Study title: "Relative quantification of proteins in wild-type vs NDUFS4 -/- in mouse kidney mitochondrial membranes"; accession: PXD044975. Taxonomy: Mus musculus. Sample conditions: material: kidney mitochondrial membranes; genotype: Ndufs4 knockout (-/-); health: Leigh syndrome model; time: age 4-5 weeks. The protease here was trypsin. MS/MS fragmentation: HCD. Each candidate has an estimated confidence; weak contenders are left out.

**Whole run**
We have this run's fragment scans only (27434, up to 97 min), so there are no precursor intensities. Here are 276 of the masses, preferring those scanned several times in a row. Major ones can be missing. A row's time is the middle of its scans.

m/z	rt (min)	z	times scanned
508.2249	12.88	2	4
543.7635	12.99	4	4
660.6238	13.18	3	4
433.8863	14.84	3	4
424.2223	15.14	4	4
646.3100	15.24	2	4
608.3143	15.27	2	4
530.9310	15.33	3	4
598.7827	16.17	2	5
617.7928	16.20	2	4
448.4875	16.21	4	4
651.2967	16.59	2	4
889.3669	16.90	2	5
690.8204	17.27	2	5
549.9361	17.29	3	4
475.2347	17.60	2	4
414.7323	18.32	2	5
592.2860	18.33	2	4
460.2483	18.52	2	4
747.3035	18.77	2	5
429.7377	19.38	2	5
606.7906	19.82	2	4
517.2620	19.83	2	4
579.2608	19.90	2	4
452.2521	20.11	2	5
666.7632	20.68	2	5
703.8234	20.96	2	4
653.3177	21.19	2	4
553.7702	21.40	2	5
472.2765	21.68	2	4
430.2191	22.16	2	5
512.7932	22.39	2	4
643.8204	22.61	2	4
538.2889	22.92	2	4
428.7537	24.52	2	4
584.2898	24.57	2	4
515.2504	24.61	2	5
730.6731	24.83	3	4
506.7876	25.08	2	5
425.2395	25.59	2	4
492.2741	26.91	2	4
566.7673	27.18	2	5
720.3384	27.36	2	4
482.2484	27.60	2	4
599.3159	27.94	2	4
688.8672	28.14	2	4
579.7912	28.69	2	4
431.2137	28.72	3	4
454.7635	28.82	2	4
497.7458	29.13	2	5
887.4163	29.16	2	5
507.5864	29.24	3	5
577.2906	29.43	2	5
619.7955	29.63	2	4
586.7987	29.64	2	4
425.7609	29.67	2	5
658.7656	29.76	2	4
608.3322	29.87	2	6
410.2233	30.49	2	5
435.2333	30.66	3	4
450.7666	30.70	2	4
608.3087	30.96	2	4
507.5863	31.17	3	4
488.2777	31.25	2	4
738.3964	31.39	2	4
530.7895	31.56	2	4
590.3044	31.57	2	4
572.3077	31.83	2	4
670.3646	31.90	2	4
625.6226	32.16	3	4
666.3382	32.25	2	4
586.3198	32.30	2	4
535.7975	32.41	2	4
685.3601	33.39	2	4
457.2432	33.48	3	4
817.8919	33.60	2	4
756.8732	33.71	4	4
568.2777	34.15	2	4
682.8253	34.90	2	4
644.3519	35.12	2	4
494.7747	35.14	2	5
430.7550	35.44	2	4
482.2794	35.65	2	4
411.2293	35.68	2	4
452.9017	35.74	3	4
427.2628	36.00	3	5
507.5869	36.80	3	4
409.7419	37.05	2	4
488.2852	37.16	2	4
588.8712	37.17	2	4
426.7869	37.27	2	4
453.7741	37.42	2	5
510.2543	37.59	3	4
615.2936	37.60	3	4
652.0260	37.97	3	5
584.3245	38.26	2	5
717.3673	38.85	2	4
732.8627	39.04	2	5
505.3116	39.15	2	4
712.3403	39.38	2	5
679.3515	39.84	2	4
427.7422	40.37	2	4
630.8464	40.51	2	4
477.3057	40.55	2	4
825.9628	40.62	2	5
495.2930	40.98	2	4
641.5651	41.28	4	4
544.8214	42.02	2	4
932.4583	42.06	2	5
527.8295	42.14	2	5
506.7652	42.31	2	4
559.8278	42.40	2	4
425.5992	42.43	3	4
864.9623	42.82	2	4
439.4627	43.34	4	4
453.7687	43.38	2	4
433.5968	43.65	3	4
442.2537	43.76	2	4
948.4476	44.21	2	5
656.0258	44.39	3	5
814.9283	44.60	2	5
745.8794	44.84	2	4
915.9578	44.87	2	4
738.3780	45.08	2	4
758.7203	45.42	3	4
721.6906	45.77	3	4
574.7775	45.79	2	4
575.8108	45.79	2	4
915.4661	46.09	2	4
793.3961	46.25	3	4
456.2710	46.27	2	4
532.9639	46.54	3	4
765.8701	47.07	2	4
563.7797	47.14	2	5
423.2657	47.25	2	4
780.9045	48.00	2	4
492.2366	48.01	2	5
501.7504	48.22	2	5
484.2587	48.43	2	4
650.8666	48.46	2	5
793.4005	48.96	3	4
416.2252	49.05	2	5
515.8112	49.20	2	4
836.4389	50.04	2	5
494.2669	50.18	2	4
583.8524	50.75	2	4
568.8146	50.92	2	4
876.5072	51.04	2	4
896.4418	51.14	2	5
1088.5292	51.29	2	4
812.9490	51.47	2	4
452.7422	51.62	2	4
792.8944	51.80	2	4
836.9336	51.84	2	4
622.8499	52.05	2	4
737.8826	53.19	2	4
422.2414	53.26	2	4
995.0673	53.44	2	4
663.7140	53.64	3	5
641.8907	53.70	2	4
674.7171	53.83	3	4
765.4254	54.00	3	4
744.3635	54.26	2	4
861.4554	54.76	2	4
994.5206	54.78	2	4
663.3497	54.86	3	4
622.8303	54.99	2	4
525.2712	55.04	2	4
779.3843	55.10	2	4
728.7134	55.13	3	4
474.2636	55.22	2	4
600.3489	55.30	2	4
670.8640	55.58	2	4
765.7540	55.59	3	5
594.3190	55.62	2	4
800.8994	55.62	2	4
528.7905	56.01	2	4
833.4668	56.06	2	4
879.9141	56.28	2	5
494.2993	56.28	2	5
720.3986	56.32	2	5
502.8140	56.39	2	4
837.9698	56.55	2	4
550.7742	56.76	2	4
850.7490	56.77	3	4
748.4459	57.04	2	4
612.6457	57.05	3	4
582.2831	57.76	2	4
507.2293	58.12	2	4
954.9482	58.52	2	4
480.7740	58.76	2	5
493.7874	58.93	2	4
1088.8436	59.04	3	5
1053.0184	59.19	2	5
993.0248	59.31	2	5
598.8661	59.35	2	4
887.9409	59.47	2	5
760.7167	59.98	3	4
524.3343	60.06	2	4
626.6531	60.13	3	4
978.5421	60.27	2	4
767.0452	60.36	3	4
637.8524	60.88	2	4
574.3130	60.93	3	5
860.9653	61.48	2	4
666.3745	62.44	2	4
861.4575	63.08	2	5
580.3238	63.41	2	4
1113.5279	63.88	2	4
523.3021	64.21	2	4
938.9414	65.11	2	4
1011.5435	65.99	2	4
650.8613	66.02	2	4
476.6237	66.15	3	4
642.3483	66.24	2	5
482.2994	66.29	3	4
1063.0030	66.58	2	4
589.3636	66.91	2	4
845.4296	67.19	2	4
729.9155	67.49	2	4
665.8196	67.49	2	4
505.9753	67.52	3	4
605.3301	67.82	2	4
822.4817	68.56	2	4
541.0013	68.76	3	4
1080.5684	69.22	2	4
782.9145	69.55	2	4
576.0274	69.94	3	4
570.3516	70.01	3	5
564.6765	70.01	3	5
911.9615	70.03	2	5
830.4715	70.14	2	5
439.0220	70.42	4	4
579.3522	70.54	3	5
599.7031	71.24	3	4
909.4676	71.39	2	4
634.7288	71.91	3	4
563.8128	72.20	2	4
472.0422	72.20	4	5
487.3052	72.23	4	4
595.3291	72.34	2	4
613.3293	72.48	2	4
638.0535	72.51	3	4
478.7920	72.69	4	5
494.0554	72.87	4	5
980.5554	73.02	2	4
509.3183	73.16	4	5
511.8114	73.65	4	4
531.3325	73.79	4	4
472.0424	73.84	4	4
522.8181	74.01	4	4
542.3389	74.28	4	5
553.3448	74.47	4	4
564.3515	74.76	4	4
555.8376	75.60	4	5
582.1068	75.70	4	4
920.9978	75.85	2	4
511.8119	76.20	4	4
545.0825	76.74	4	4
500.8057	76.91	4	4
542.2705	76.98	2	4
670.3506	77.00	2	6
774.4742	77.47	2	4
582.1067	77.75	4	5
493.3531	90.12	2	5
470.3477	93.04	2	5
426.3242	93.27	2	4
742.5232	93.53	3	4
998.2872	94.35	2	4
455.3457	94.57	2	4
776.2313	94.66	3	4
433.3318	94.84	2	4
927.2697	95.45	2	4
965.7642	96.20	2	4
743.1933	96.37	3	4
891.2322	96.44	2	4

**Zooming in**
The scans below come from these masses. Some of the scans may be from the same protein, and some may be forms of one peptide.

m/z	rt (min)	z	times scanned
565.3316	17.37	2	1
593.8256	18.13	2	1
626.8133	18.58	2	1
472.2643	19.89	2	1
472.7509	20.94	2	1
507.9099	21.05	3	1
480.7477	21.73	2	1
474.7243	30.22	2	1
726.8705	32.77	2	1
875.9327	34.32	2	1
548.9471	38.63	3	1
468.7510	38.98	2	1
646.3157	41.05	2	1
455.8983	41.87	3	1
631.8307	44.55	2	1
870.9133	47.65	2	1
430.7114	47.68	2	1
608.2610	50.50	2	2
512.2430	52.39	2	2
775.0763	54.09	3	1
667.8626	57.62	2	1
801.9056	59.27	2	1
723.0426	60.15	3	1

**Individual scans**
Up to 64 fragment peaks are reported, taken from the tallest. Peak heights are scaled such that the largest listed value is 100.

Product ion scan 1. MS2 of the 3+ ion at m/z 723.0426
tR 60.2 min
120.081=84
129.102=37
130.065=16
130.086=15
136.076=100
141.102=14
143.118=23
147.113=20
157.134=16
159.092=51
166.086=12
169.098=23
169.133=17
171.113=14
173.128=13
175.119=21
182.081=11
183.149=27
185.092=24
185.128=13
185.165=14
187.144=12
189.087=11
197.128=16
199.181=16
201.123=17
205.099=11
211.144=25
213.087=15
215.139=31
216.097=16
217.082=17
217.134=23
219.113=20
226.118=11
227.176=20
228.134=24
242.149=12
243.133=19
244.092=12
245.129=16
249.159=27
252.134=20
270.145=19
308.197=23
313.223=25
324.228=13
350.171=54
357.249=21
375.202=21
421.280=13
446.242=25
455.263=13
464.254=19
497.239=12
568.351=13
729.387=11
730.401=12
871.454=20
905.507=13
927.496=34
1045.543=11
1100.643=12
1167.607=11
Match: FPPLISINENDPDLMNPIK (strong)
From: NADH-ubiquinone oxidoreductase chain 5 (Mtnd5, P03921)
Fragment annotation: 120.08 = imm. F, 129.10 = y1-H2O, 130.09 = y1-NH3, 147.11 = y1, 217.13 = a2, 245.13 = b2, 357.25 = y3, 455.26 = b4, 464.25 = y8++, 568.35 = b5, 927.50 = y8

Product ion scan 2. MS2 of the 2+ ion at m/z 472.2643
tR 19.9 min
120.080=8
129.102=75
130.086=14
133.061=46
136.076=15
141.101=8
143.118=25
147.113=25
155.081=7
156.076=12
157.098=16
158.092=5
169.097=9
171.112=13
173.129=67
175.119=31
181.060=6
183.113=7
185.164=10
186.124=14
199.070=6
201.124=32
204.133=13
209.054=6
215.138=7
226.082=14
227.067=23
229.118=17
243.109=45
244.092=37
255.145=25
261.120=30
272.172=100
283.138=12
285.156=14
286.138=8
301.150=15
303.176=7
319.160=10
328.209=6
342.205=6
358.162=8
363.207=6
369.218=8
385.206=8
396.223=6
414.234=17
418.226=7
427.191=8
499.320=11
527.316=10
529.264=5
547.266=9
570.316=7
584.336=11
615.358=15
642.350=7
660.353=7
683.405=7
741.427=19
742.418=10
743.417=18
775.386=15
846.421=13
Match: GKDLIGVQN (very strong)
From: Spectrin alpha chain, non-erythrocytic 1 (Sptan1, P16546)
Fragment annotation: 133.06 = y1, 169.10 = b2-NH3, 186.12 = b2, 243.11 = y2-H2O, 244.09 = y2-NH3, 261.12 = y2, 283.14 = b3-H2O, 285.16 = int GVQ, 301.15 = b3, 342.21 = b7++, 396.22 = b4-H2O, 414.23 = b4, 499.32 = a5, 527.32 = b5, 584.34 = b6, 683.41 = b7

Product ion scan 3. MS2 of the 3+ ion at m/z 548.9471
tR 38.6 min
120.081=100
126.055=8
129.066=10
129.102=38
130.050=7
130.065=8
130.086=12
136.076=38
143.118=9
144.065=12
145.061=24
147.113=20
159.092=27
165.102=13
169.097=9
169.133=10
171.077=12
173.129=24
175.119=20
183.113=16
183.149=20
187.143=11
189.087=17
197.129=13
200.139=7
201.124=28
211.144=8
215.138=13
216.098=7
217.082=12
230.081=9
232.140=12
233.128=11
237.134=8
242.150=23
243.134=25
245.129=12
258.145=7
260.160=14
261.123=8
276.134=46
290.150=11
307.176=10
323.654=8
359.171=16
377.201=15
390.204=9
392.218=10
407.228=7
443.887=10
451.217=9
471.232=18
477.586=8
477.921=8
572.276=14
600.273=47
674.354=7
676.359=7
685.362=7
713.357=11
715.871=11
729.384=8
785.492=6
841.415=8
Match: REANELQQWITEK (very strong)
From: Spectrin alpha chain, non-erythrocytic 1 (Sptan1, P16546)
Fragment annotation: 129.10 = y1-H2O, 130.09 = y1-NH3, 147.11 = y1, 159.09 = imm. W, 237.13 = y4-NH3++, 258.15 = y2-H2O, 377.20 = y3, 471.23 = b4, 572.28 = a5, 600.27 = b5, 676.36 = y5, 685.36 = a6, 713.36 = b6, 841.42 = b7

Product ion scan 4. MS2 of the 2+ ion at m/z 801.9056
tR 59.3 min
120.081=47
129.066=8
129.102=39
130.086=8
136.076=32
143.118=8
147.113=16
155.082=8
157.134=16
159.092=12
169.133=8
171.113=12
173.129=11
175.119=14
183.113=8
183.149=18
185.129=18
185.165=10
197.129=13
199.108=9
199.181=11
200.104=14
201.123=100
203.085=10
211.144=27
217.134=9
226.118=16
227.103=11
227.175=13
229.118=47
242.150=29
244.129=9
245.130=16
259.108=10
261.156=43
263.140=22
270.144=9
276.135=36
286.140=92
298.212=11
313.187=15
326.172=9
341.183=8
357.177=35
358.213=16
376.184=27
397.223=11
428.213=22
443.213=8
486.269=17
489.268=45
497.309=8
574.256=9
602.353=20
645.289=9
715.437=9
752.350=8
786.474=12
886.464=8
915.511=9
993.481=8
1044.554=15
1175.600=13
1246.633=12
Match: DLGAAMEEALILDNK (very strong)
From: Spectrin alpha chain, non-erythrocytic 1 (Sptan1, P16546)
Fragment annotation: 129.07 = int GA, 129.10 = y1-H2O, 130.09 = y1-NH3, 143.12 = int LG-CO, 147.11 = y1, 157.13 = int AL-CO, 171.11 = int LG, 185.13 = int AL, 199.18 = int LI-CO, 200.10 = int GAA, 201.12 = a2, 203.09 = int AM, 227.18 = int LI, 229.12 = b2, 242.15 = int LGA, 244.13 = y2-NH3, 261.16 = y2, 286.14 = b3, 298.21 = int ALI, 313.19 = int LGAA, 357.18 = b4, 376.18 = y3, 428.21 = b5, 443.21 = int EEAL, 489.27 = y4, 602.35 = y5, 715.44 = y6, 786.47 = y7, 915.51 = y8, 1044.55 = y9, 1175.60 = y10, 1246.63 = y11

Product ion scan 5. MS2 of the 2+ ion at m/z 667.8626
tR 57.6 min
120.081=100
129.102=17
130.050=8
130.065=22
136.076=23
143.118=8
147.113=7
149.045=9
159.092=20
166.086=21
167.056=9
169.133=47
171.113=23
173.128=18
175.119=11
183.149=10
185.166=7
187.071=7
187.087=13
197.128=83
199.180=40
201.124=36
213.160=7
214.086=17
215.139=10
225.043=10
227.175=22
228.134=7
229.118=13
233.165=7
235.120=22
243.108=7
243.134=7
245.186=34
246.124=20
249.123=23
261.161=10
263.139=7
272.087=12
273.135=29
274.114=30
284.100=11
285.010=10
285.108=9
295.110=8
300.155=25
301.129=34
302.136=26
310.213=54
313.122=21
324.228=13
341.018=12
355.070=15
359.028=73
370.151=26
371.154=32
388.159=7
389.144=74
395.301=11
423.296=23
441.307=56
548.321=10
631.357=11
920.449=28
Match: unknown

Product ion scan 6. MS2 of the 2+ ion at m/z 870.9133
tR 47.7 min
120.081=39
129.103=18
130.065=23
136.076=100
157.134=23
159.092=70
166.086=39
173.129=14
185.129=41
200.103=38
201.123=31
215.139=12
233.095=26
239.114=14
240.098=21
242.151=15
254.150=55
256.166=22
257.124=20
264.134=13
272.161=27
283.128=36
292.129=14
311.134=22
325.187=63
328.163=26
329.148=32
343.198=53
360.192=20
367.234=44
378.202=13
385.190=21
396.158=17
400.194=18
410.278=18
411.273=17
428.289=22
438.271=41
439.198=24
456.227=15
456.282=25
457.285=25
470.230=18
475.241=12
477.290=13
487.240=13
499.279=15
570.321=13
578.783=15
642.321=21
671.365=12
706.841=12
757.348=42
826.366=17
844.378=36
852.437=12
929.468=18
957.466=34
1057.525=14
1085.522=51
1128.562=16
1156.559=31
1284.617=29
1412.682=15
Match: RQDLEDSLQAQQYF (very strong)
From: Spectrin alpha chain, non-erythrocytic 1 (Sptan1, P16546)
Fragment annotation: 120.08 = imm. F, 136.08 = imm. Y, 166.09 = y1, 328.16 = int QAQ, 329.15 = y2, 400.19 = b3, 439.20 = y3-H2O, 470.23 = b8-H2O++, 578.78 = b10++, 642.32 = b5, 706.84 = b12++, 757.35 = b6, 826.37 = b7-H2O, 844.38 = b7, 929.47 = a8, 957.47 = b8, 1057.53 = a9, 1085.52 = b9, 1128.56 = a10, 1156.56 = b10, 1284.62 = b11, 1412.68 = b12

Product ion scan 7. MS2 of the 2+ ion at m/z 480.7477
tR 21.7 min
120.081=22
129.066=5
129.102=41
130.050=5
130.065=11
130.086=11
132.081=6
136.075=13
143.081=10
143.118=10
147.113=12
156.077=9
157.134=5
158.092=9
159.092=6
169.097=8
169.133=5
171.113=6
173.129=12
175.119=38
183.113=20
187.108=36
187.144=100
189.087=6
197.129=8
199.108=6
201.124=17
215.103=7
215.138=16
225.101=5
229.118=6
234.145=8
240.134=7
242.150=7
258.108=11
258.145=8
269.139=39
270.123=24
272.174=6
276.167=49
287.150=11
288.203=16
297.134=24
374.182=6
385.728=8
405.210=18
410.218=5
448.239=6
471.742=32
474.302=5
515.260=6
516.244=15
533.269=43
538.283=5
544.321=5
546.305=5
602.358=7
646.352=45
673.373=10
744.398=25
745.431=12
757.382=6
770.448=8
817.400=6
Match: QWIQETR (very strong)
From: Spectrin alpha chain, non-erythrocytic 1 (Sptan1, P16546) (or a close relative)
Fragment annotation: 158.09 = y1-NH3, 159.09 = imm. W, 175.12 = y1, 276.17 = y2, 287.15 = a2, 297.13 = b2-H2O, 405.21 = y3, 410.22 = b3-H2O, 471.74 = parent-H2O++, 515.26 = y4-H2O, 516.24 = y4-NH3, 533.27 = y4, 538.28 = b4-H2O, 646.35 = y5

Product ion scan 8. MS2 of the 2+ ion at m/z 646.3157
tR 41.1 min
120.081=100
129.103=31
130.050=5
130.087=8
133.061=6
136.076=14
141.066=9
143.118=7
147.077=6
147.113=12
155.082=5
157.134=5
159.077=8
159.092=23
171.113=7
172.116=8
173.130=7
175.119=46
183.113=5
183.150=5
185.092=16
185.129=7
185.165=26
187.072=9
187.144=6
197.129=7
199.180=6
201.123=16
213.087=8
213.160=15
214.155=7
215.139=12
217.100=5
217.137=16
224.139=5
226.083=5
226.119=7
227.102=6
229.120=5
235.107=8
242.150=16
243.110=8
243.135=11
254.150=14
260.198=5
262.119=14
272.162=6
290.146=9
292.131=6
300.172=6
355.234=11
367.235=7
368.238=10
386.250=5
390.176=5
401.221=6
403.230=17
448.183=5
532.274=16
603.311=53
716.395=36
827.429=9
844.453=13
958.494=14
Match: ADFNQLAELDR (very strong)
From: Spectrin alpha chain, non-erythrocytic 1 (Sptan1, P16546)
Fragment annotation: 120.08 = imm. F, 157.13 = int LA-CO, 159.08 = a2, 175.12 = y1, 185.13 = int LA, 187.07 = b2, 201.12 = int LD-CO, 214.16 = int QL-CO, 215.14 = int EL-CO, 229.12 = int LD, 242.15 = int QL, 243.11 = int NQ, 243.14 = int EL, 262.12 = int FN, 290.15 = y2, 390.18 = int FNQ, 403.23 = y3, 448.18 = b4, 532.27 = y4, 603.31 = y5, 716.40 = y6, 827.43 = y7-NH3, 844.45 = y7, 958.49 = y8

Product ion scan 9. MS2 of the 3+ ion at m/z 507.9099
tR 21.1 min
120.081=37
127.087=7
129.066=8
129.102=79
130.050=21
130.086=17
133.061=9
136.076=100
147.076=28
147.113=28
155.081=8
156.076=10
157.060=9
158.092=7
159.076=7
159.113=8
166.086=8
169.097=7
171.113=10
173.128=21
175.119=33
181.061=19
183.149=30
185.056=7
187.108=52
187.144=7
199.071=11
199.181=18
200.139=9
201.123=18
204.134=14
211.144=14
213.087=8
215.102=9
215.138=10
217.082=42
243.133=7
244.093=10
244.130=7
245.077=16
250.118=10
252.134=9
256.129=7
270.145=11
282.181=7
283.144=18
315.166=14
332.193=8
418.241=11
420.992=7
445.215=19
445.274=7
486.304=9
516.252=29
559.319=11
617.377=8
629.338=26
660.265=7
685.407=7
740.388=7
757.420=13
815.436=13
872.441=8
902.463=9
Match: DENYKDPTNLQGK (very strong)
From: Spectrin alpha chain, non-erythrocytic 1 (Sptan1, P16546)
Fragment annotation: 129.10 = y1-H2O, 130.09 = y1-NH3, 136.08 = imm. Y, 147.11 = y1, 187.11 = y2-NH3, 204.13 = y2, 217.08 = a2, 245.08 = b2, 315.17 = y3-NH3, 332.19 = y3, 445.27 = y4, 559.32 = y5, 740.39 = y7-NH3, 757.42 = y7, 872.44 = y8

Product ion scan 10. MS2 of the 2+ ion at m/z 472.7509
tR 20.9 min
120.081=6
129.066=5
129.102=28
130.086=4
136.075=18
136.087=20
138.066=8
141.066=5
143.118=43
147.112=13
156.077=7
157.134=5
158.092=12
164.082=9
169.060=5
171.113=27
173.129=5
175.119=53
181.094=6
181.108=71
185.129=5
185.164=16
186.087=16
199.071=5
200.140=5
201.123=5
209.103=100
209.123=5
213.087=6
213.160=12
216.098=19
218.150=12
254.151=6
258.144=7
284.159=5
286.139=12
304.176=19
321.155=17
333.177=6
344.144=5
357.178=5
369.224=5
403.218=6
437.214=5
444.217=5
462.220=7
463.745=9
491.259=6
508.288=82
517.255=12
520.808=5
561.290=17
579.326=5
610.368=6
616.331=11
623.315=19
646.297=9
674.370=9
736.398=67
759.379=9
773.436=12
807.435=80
Match: HALDGLYR (very strong)
From: Mitochondrial dicarboxylate carrier (Slc25a10, Q9QZD8)
Fragment annotation: 136.08 = imm. Y, 143.12 = int GL-CO, 157.13 = int AL-CO, 158.09 = y1-NH3, 171.11 = int GL, 175.12 = y1, 181.11 = a2, 185.13 = int AL, 209.10 = b2, 286.14 = int LDG, 304.18 = b3-H2O, 321.16 = y2-NH3, 357.18 = int ALDG, 437.21 = b4, 463.75 = parent-H2O++, 491.26 = y4-NH3, 508.29 = y4, 623.32 = y5, 736.40 = y6, 807.44 = y7

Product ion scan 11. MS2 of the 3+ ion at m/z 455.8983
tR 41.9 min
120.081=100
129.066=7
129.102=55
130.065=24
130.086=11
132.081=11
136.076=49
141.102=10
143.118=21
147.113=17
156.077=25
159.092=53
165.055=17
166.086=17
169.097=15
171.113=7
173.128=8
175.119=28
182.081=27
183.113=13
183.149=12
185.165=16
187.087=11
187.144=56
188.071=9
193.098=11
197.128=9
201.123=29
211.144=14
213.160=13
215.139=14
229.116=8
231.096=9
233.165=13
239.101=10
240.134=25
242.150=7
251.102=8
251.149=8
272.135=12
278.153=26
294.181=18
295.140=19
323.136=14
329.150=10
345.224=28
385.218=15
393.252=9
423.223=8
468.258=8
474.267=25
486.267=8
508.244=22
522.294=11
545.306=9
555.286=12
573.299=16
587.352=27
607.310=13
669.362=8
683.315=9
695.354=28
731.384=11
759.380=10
Match: RDLTSWVTEMK (very strong)
From: Spectrin alpha chain, non-erythrocytic 1 (Sptan1, P16546)
Fragment annotation: 129.10 = y1-H2O, 130.09 = y1-NH3, 147.11 = y1, 159.09 = imm. W, 272.14 = b2, 278.15 = y2, 385.22 = b3, 468.26 = b4-H2O, 486.27 = b4, 508.24 = y4, 545.31 = a5, 555.29 = b5-H2O, 573.30 = b5, 607.31 = y5, 731.38 = a6, 759.38 = b6

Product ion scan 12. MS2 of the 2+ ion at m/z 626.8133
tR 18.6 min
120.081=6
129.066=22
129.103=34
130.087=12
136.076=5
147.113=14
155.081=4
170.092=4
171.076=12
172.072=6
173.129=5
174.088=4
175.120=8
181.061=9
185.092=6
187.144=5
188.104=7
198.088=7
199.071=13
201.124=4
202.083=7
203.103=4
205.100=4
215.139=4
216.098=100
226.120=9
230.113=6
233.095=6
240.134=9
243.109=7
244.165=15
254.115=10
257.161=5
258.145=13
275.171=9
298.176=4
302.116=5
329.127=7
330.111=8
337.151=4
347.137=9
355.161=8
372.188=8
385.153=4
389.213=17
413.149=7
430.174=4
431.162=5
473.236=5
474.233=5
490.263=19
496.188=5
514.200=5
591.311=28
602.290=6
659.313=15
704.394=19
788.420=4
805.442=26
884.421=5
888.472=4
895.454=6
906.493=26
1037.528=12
Match: TNMTTLTTNQK (very strong)
From: NADH-ubiquinone oxidoreductase chain 5 (Mtnd5, P03921)
Fragment annotation: 129.10 = y1-H2O, 130.09 = y1-NH3, 147.11 = y1, 185.09 = int TT-H2O, 187.14 = int TL-CO, 188.10 = a2, 198.09 = b2-H2O, 199.07 = b2-NH3, 203.10 = int TT, 205.10 = int MT-CO, 215.14 = int TL, 216.10 = b2, 233.10 = int MT, 243.11 = int NQ, 257.16 = y2-H2O, 258.15 = y2-NH3, 275.17 = y2, 329.13 = b3-H2O, 330.11 = b3-NH3, 347.14 = b3, 372.19 = y3-NH3, 389.21 = y3, 430.17 = b4-H2O, 431.16 = b4-NH3, 473.24 = y4-NH3, 490.26 = y4, 591.31 = y5, 704.39 = y6, 788.42 = y7-NH3, 805.44 = y7, 888.47 = y8-H2O, 906.49 = y8, 1037.53 = y9

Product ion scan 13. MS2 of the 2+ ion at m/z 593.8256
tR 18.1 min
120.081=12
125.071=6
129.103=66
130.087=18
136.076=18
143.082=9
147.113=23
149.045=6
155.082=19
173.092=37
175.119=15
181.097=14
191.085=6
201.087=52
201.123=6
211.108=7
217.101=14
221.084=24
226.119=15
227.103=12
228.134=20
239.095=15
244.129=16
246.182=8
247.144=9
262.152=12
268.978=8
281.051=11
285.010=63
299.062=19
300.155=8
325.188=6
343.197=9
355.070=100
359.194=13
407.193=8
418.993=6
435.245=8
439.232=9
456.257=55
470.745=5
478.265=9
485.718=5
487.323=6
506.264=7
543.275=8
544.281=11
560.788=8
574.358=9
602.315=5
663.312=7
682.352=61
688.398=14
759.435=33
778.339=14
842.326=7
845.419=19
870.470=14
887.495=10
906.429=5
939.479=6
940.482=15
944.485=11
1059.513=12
Match: AEVQANSGAIVK (very strong)
From: Spectrin alpha chain, non-erythrocytic 1 (Sptan1, P16546)
Fragment annotation: 129.10 = y1-H2O, 130.09 = y1-NH3, 147.11 = y1, 173.09 = a2, 201.09 = b2, 246.18 = y2, 300.16 = b3, 435.25 = y9-H2O++, 487.32 = y5, 574.36 = y6, 688.40 = y7, 759.44 = y8, 870.47 = y9-NH3, 887.50 = y9

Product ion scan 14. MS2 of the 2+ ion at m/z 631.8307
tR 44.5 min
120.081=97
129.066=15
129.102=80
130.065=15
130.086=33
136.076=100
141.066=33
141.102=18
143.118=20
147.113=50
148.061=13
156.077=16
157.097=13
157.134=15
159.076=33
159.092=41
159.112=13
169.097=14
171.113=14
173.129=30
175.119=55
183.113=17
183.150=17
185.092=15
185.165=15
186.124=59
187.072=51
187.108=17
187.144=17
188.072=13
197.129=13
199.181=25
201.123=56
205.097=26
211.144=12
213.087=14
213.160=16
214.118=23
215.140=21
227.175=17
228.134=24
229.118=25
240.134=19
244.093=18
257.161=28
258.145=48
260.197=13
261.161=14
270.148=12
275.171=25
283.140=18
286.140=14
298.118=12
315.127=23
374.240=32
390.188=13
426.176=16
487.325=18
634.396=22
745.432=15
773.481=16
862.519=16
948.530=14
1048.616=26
Match: ADQWQFLVQK (very strong)
From: Spectrin alpha chain, non-erythrocytic 1 (Sptan1, P16546)
Fragment annotation: 120.08 = imm. F, 129.10 = y1-H2O, 130.09 = y1-NH3, 147.11 = y1, 159.08 = a2, 159.09 = imm. W, 187.07 = b2, 257.16 = y2-H2O, 258.15 = y2-NH3, 275.17 = y2, 315.13 = b3, 374.24 = y3, 487.33 = y4, 634.40 = y5, 745.43 = y6-NH3, 948.53 = y7

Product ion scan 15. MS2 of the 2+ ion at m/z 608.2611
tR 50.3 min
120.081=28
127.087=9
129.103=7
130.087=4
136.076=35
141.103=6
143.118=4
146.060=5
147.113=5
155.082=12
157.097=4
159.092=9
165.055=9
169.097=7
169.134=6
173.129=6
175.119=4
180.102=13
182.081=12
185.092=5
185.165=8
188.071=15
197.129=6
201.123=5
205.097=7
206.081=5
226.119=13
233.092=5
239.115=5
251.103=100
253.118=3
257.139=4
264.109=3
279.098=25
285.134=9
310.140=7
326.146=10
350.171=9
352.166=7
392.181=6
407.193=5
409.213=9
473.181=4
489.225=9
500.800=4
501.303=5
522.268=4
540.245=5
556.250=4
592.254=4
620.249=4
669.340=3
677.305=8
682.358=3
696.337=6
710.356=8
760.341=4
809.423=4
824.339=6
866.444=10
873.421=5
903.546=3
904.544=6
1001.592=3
Match: DYLM[Oxidation]STHFW (strong)
From: Mitochondrial pyruvate carrier 1 (Mpc1, P63030)
Fragment annotation: 120.08 = imm. F, 136.08 = imm. Y, 159.09 = imm. W, 205.10 = y1, 239.12 = int TH, 251.10 = a2, 257.14 = int HF-CO, 279.10 = b2, 285.13 = int HF, 326.15 = int STH, 352.17 = y2, 392.18 = b3, 473.18 = int M[Oxidation]STH, 489.23 = y3, 677.31 = y5, 760.34 = y6-CH4SO, 824.34 = y6, 873.42 = y7-CH4SO

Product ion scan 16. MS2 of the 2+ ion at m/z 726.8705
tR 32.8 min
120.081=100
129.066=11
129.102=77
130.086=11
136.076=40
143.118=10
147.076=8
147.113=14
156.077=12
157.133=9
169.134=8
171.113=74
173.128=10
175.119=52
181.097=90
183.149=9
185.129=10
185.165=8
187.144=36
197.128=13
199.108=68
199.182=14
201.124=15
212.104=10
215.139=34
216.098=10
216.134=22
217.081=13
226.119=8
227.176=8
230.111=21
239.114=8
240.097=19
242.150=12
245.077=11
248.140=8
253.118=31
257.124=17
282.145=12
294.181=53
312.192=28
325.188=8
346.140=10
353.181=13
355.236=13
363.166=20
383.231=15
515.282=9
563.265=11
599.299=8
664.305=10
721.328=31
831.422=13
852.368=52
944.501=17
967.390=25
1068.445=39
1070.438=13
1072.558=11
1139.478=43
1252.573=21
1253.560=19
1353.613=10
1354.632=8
Match: SKLGESQTLQQFS (very strong)
From: Spectrin alpha chain, non-erythrocytic 1 (Sptan1, P16546)
Fragment annotation: 120.08 = imm. F, 199.11 = b2-NH3, 216.13 = b2, 253.12 = y2, 312.19 = b3-NH3, 363.17 = y3-H2O, 515.28 = b5, 831.42 = b8, 944.50 = b9, 1072.56 = b10

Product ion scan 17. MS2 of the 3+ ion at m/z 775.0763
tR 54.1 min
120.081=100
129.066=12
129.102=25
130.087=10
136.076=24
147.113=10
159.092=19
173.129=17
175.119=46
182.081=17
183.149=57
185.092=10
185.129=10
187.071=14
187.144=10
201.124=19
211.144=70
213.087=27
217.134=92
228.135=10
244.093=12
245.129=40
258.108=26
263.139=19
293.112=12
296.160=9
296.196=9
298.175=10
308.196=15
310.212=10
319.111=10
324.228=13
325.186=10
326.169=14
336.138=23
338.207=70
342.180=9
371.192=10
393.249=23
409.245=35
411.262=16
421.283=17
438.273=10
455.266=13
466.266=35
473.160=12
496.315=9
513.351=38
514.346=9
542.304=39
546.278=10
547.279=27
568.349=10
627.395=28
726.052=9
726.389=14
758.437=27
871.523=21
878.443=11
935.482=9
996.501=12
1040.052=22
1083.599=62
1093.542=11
Relative to scan 1, this peptide measures about 156.10 Da heavier. Recurring here: that scan's b2, b4 and b5. Moved by the same mass, divided by the ion's charge: scan 1's y3 to 513.35 (y4 here), y8 to 1083.60 (y9 here), y8++ to 542.30 (y9++ here).
Match: FPPLISINENDPDLMNPIKR (very strong)
From: NADH-ubiquinone oxidoreductase chain 5 (Mtnd5, P03921)
Fragment annotation: 120.08 = imm. F, 175.12 = y1, 217.13 = a2, 245.13 = b2, 308.20 = int PPL, 324.23 = int PLI, 325.19 = int NPI, 342.18 = b3, 411.26 = int PLIS, 421.28 = int PPLI, 455.27 = b4, 473.16 = int NEND, 513.35 = y4, 542.30 = y9++, 568.35 = b5, 627.40 = y5, 726.05 = y19+++, 726.39 = y19+++ isotope, 758.44 = y6, 871.52 = y7, 878.44 = y15++, 1040.05 = y18++, 1083.60 = y9

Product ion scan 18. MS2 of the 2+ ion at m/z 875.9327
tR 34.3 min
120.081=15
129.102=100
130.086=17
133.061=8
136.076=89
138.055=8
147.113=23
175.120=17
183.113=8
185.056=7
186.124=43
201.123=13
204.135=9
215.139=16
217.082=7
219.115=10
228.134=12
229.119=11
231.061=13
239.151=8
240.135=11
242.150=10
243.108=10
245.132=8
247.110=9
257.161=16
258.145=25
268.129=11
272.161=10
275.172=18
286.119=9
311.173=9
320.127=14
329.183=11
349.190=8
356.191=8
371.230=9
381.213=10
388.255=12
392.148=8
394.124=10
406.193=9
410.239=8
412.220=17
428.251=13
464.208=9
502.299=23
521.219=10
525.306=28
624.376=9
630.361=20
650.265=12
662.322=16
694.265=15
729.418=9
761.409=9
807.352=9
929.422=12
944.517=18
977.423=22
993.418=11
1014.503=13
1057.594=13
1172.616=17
Match: DDYGKDLTNVQNLQK (very strong)
From: Spectrin alpha chain, non-erythrocytic 1 (Sptan1, P16546)
Fragment annotation: 129.10 = y1-H2O, 130.09 = y1-NH3, 136.08 = imm. Y, 147.11 = y1, 231.06 = b2, 257.16 = y2-H2O, 258.15 = y2-NH3, 275.17 = y2, 311.17 = int LTN-H2O, 329.18 = int LTN, 349.19 = int YGK, 356.19 = int QNL, 371.23 = y3-NH3, 388.26 = y3, 394.12 = b3, 428.25 = int LTNV, 502.30 = y4, 630.36 = y5, 694.27 = b6, 729.42 = y6, 807.35 = b7, 944.52 = y8, 1057.59 = y9

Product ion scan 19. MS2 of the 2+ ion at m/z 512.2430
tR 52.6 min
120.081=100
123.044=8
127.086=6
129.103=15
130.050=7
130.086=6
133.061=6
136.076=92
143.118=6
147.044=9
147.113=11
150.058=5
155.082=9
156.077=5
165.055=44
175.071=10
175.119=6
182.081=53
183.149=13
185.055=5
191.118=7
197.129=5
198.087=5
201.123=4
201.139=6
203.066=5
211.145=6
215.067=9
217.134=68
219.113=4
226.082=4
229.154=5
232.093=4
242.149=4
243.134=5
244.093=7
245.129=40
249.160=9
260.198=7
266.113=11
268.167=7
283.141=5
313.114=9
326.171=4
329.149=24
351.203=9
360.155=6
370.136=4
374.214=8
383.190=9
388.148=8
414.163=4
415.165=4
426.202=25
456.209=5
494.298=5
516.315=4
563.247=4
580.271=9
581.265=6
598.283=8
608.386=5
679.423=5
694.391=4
Match: DSQGPLPFY (very strong)
From: Mitochondrial dicarboxylate carrier (Slc25a10, Q9QZD8)
Fragment annotation: 120.08 = imm. F, 127.09 = int GP-CO, 136.08 = imm. Y, 155.08 = int GP, 175.07 = a2, 182.08 = y1, 183.15 = int PL-CO, 185.06 = b2-H2O, 203.07 = b2, 211.15 = int PL, 217.13 = int PF-CO, 245.13 = int PF, 268.17 = int GPL, 283.14 = int QGP, 313.11 = b3-H2O, 329.15 = y2, 370.14 = b4-H2O, 388.15 = b4, 426.20 = y3, 580.27 = b6-H2O, 598.28 = b6

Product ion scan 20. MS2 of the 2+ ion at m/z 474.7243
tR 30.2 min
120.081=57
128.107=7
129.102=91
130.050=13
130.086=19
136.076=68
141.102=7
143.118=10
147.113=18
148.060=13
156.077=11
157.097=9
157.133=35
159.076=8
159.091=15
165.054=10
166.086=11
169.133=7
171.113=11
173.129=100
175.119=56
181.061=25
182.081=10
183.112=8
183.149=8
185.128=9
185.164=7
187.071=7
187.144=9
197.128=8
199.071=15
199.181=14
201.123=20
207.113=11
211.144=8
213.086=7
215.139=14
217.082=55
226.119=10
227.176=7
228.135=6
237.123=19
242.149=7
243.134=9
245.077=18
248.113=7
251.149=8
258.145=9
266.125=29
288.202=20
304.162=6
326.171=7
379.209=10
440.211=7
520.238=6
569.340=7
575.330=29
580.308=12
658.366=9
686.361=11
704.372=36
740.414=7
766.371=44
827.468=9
Match: DEETWIR (strong)
From: Spectrin alpha chain, non-erythrocytic 1 (Sptan1, P16546)
Fragment annotation: 159.09 = imm. W, 175.12 = y1, 217.08 = a2, 245.08 = b2, 288.20 = y2, 575.33 = y4, 686.36 = y5-H2O, 704.37 = y5

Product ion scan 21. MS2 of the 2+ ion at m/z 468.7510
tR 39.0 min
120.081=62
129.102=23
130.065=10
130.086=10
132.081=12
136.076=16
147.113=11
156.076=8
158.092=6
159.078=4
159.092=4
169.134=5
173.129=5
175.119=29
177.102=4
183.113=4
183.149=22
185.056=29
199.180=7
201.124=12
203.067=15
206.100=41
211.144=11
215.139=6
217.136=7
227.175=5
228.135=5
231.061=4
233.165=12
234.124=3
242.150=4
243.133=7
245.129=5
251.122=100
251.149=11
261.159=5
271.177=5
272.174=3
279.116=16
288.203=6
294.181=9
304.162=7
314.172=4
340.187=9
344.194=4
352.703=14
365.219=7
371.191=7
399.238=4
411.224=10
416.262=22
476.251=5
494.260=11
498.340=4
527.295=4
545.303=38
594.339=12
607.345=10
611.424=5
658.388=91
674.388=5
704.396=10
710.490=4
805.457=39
Match: MFLEQLR (very strong)
From: Mitochondrial dicarboxylate carrier (Slc25a10, Q9QZD8)
Fragment annotation: 120.08 = imm. F, 158.09 = y1-NH3, 175.12 = y1, 215.14 = int LE-CO, 233.17 = int FL-CO, 242.15 = int QL, 243.13 = int LE, 251.12 = a2, 261.16 = int FL, 271.18 = y2-NH3, 279.12 = b2, 288.20 = y2, 371.19 = int LEQ, 399.24 = y3-NH3, 416.26 = y3, 527.30 = y4-H2O, 545.30 = y4, 658.39 = y5, 805.46 = y6

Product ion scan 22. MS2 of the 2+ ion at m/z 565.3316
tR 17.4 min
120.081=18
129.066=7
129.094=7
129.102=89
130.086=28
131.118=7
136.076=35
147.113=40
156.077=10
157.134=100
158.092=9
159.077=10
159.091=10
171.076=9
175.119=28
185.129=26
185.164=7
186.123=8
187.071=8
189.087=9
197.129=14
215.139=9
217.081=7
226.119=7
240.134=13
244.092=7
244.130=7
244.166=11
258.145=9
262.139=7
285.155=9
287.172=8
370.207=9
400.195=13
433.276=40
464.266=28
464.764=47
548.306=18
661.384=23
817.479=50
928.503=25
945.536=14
Match: AIQGVLDTGKK (very strong)
From: Spectrin alpha chain, non-erythrocytic 1 (Sptan1, P16546)
Fragment annotation: 129.10 = y1-H2O, 130.09 = y1-NH3, 147.11 = y1, 157.13 = a2, 159.08 = int TG, 185.13 = b2, 186.12 = int GK, 189.09 = int DT-CO, 217.08 = int DT, 285.16 = int QGV, 287.17 = int TGK, 370.21 = b4, 433.28 = y4, 464.27 = y9-H2O++, 548.31 = y5, 661.38 = y6, 817.48 = y8, 928.50 = y9-NH3, 945.54 = y9

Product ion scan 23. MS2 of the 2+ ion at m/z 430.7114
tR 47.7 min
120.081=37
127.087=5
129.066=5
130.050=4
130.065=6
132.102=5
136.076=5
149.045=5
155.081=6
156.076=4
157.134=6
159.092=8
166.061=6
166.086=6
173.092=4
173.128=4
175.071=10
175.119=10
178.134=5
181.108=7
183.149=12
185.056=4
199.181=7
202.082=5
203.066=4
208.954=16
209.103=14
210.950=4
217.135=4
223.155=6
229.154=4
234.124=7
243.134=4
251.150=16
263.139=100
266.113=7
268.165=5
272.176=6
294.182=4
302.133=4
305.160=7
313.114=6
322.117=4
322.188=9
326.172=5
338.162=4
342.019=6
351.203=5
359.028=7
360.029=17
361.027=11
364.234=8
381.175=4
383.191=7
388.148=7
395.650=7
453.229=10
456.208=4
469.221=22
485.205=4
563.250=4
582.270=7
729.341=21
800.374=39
Compared with scan 19, this peptide measures about 163.06 Da lighter. Recurring here: scan 19's b2 and b4. Shifted by that mass: scan 19's y2 to 166.09 (y1 here), y3 to 263.14 (y2 here).
Match: DSQGPLPF (very strong)
From: Mitochondrial dicarboxylate carrier (Slc25a10, Q9QZD8)
Fragment annotation: 120.08 = imm. F, 166.09 = y1, 175.07 = a2, 185.06 = b2-H2O, 203.07 = b2, 263.14 = y2, 268.17 = int GPL, 313.11 = b3-H2O, 388.15 = b4

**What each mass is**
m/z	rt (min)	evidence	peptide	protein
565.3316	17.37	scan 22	AIQGVLDTGKK	Sptan1
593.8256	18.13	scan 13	AEVQANSGAIVK	Sptan1
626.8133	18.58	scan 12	TNMTTLTTNQK	Mtnd5
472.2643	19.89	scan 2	GKDLIGVQN	Sptan1
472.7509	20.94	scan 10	HALDGLYR	Slc25a10
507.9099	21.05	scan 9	DENYKDPTNLQGK	Sptan1
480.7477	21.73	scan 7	QWIQETR	Sptan1 (or a close relative)
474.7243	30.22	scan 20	DEETWIR	Sptan1
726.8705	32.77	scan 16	SKLGESQTLQQFS	Sptan1
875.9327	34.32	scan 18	DDYGKDLTNVQNLQK	Sptan1
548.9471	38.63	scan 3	REANELQQWITEK	Sptan1
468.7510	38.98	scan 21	MFLEQLR	Slc25a10
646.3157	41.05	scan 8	ADFNQLAELDR	Sptan1
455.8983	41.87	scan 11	RDLTSWVTEMK	Sptan1
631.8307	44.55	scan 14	ADQWQFLVQK	Sptan1
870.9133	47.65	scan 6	RQDLEDSLQAQQYF	Sptan1
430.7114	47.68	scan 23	DSQGPLPF	Slc25a10
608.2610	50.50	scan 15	DYLM[Oxidation]STHFW	Mpc1
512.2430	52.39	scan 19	DSQGPLPFY	Slc25a10
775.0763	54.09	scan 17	FPPLISINENDPDLMNPIKR	Mtnd5
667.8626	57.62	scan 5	not assigned	-
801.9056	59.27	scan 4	DLGAAMEEALILDNK	Sptan1
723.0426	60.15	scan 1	FPPLISINENDPDLMNPIK	Mtnd5

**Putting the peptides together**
- Scans 1, 12 and 17: 3 peptides of NADH-ubiquinone oxidoreductase chain 5 (Mtnd5, P03921). These scans cover residues 437-456 and 571-581 of its 607 residues.
- Scans 2, 3, 4, 6, 7, 8, 9, 11, 13, 14, 16, 18, 20 and 22: 14 peptides of Spectrin alpha chain, non-erythrocytic 1 (Sptan1, P16546). These scans cover residues 69-81, 90-101, 371-381, 704-718, 795-801, 813-821, 883-896, 1098-1110, 1545-1557, 1637-1646, 1819-1829, 2145-2155, 2219-2225 and 2267-2281 of its 2472 residues. 1 of the peptides could also come from a close relative.
- Scans 10, 19, 21 and 23: 4 peptides of Mitochondrial dicarboxylate carrier (Slc25a10, Q9QZD8). These scans cover residues 91-99, 142-149 and 271-277 of its 287 residues.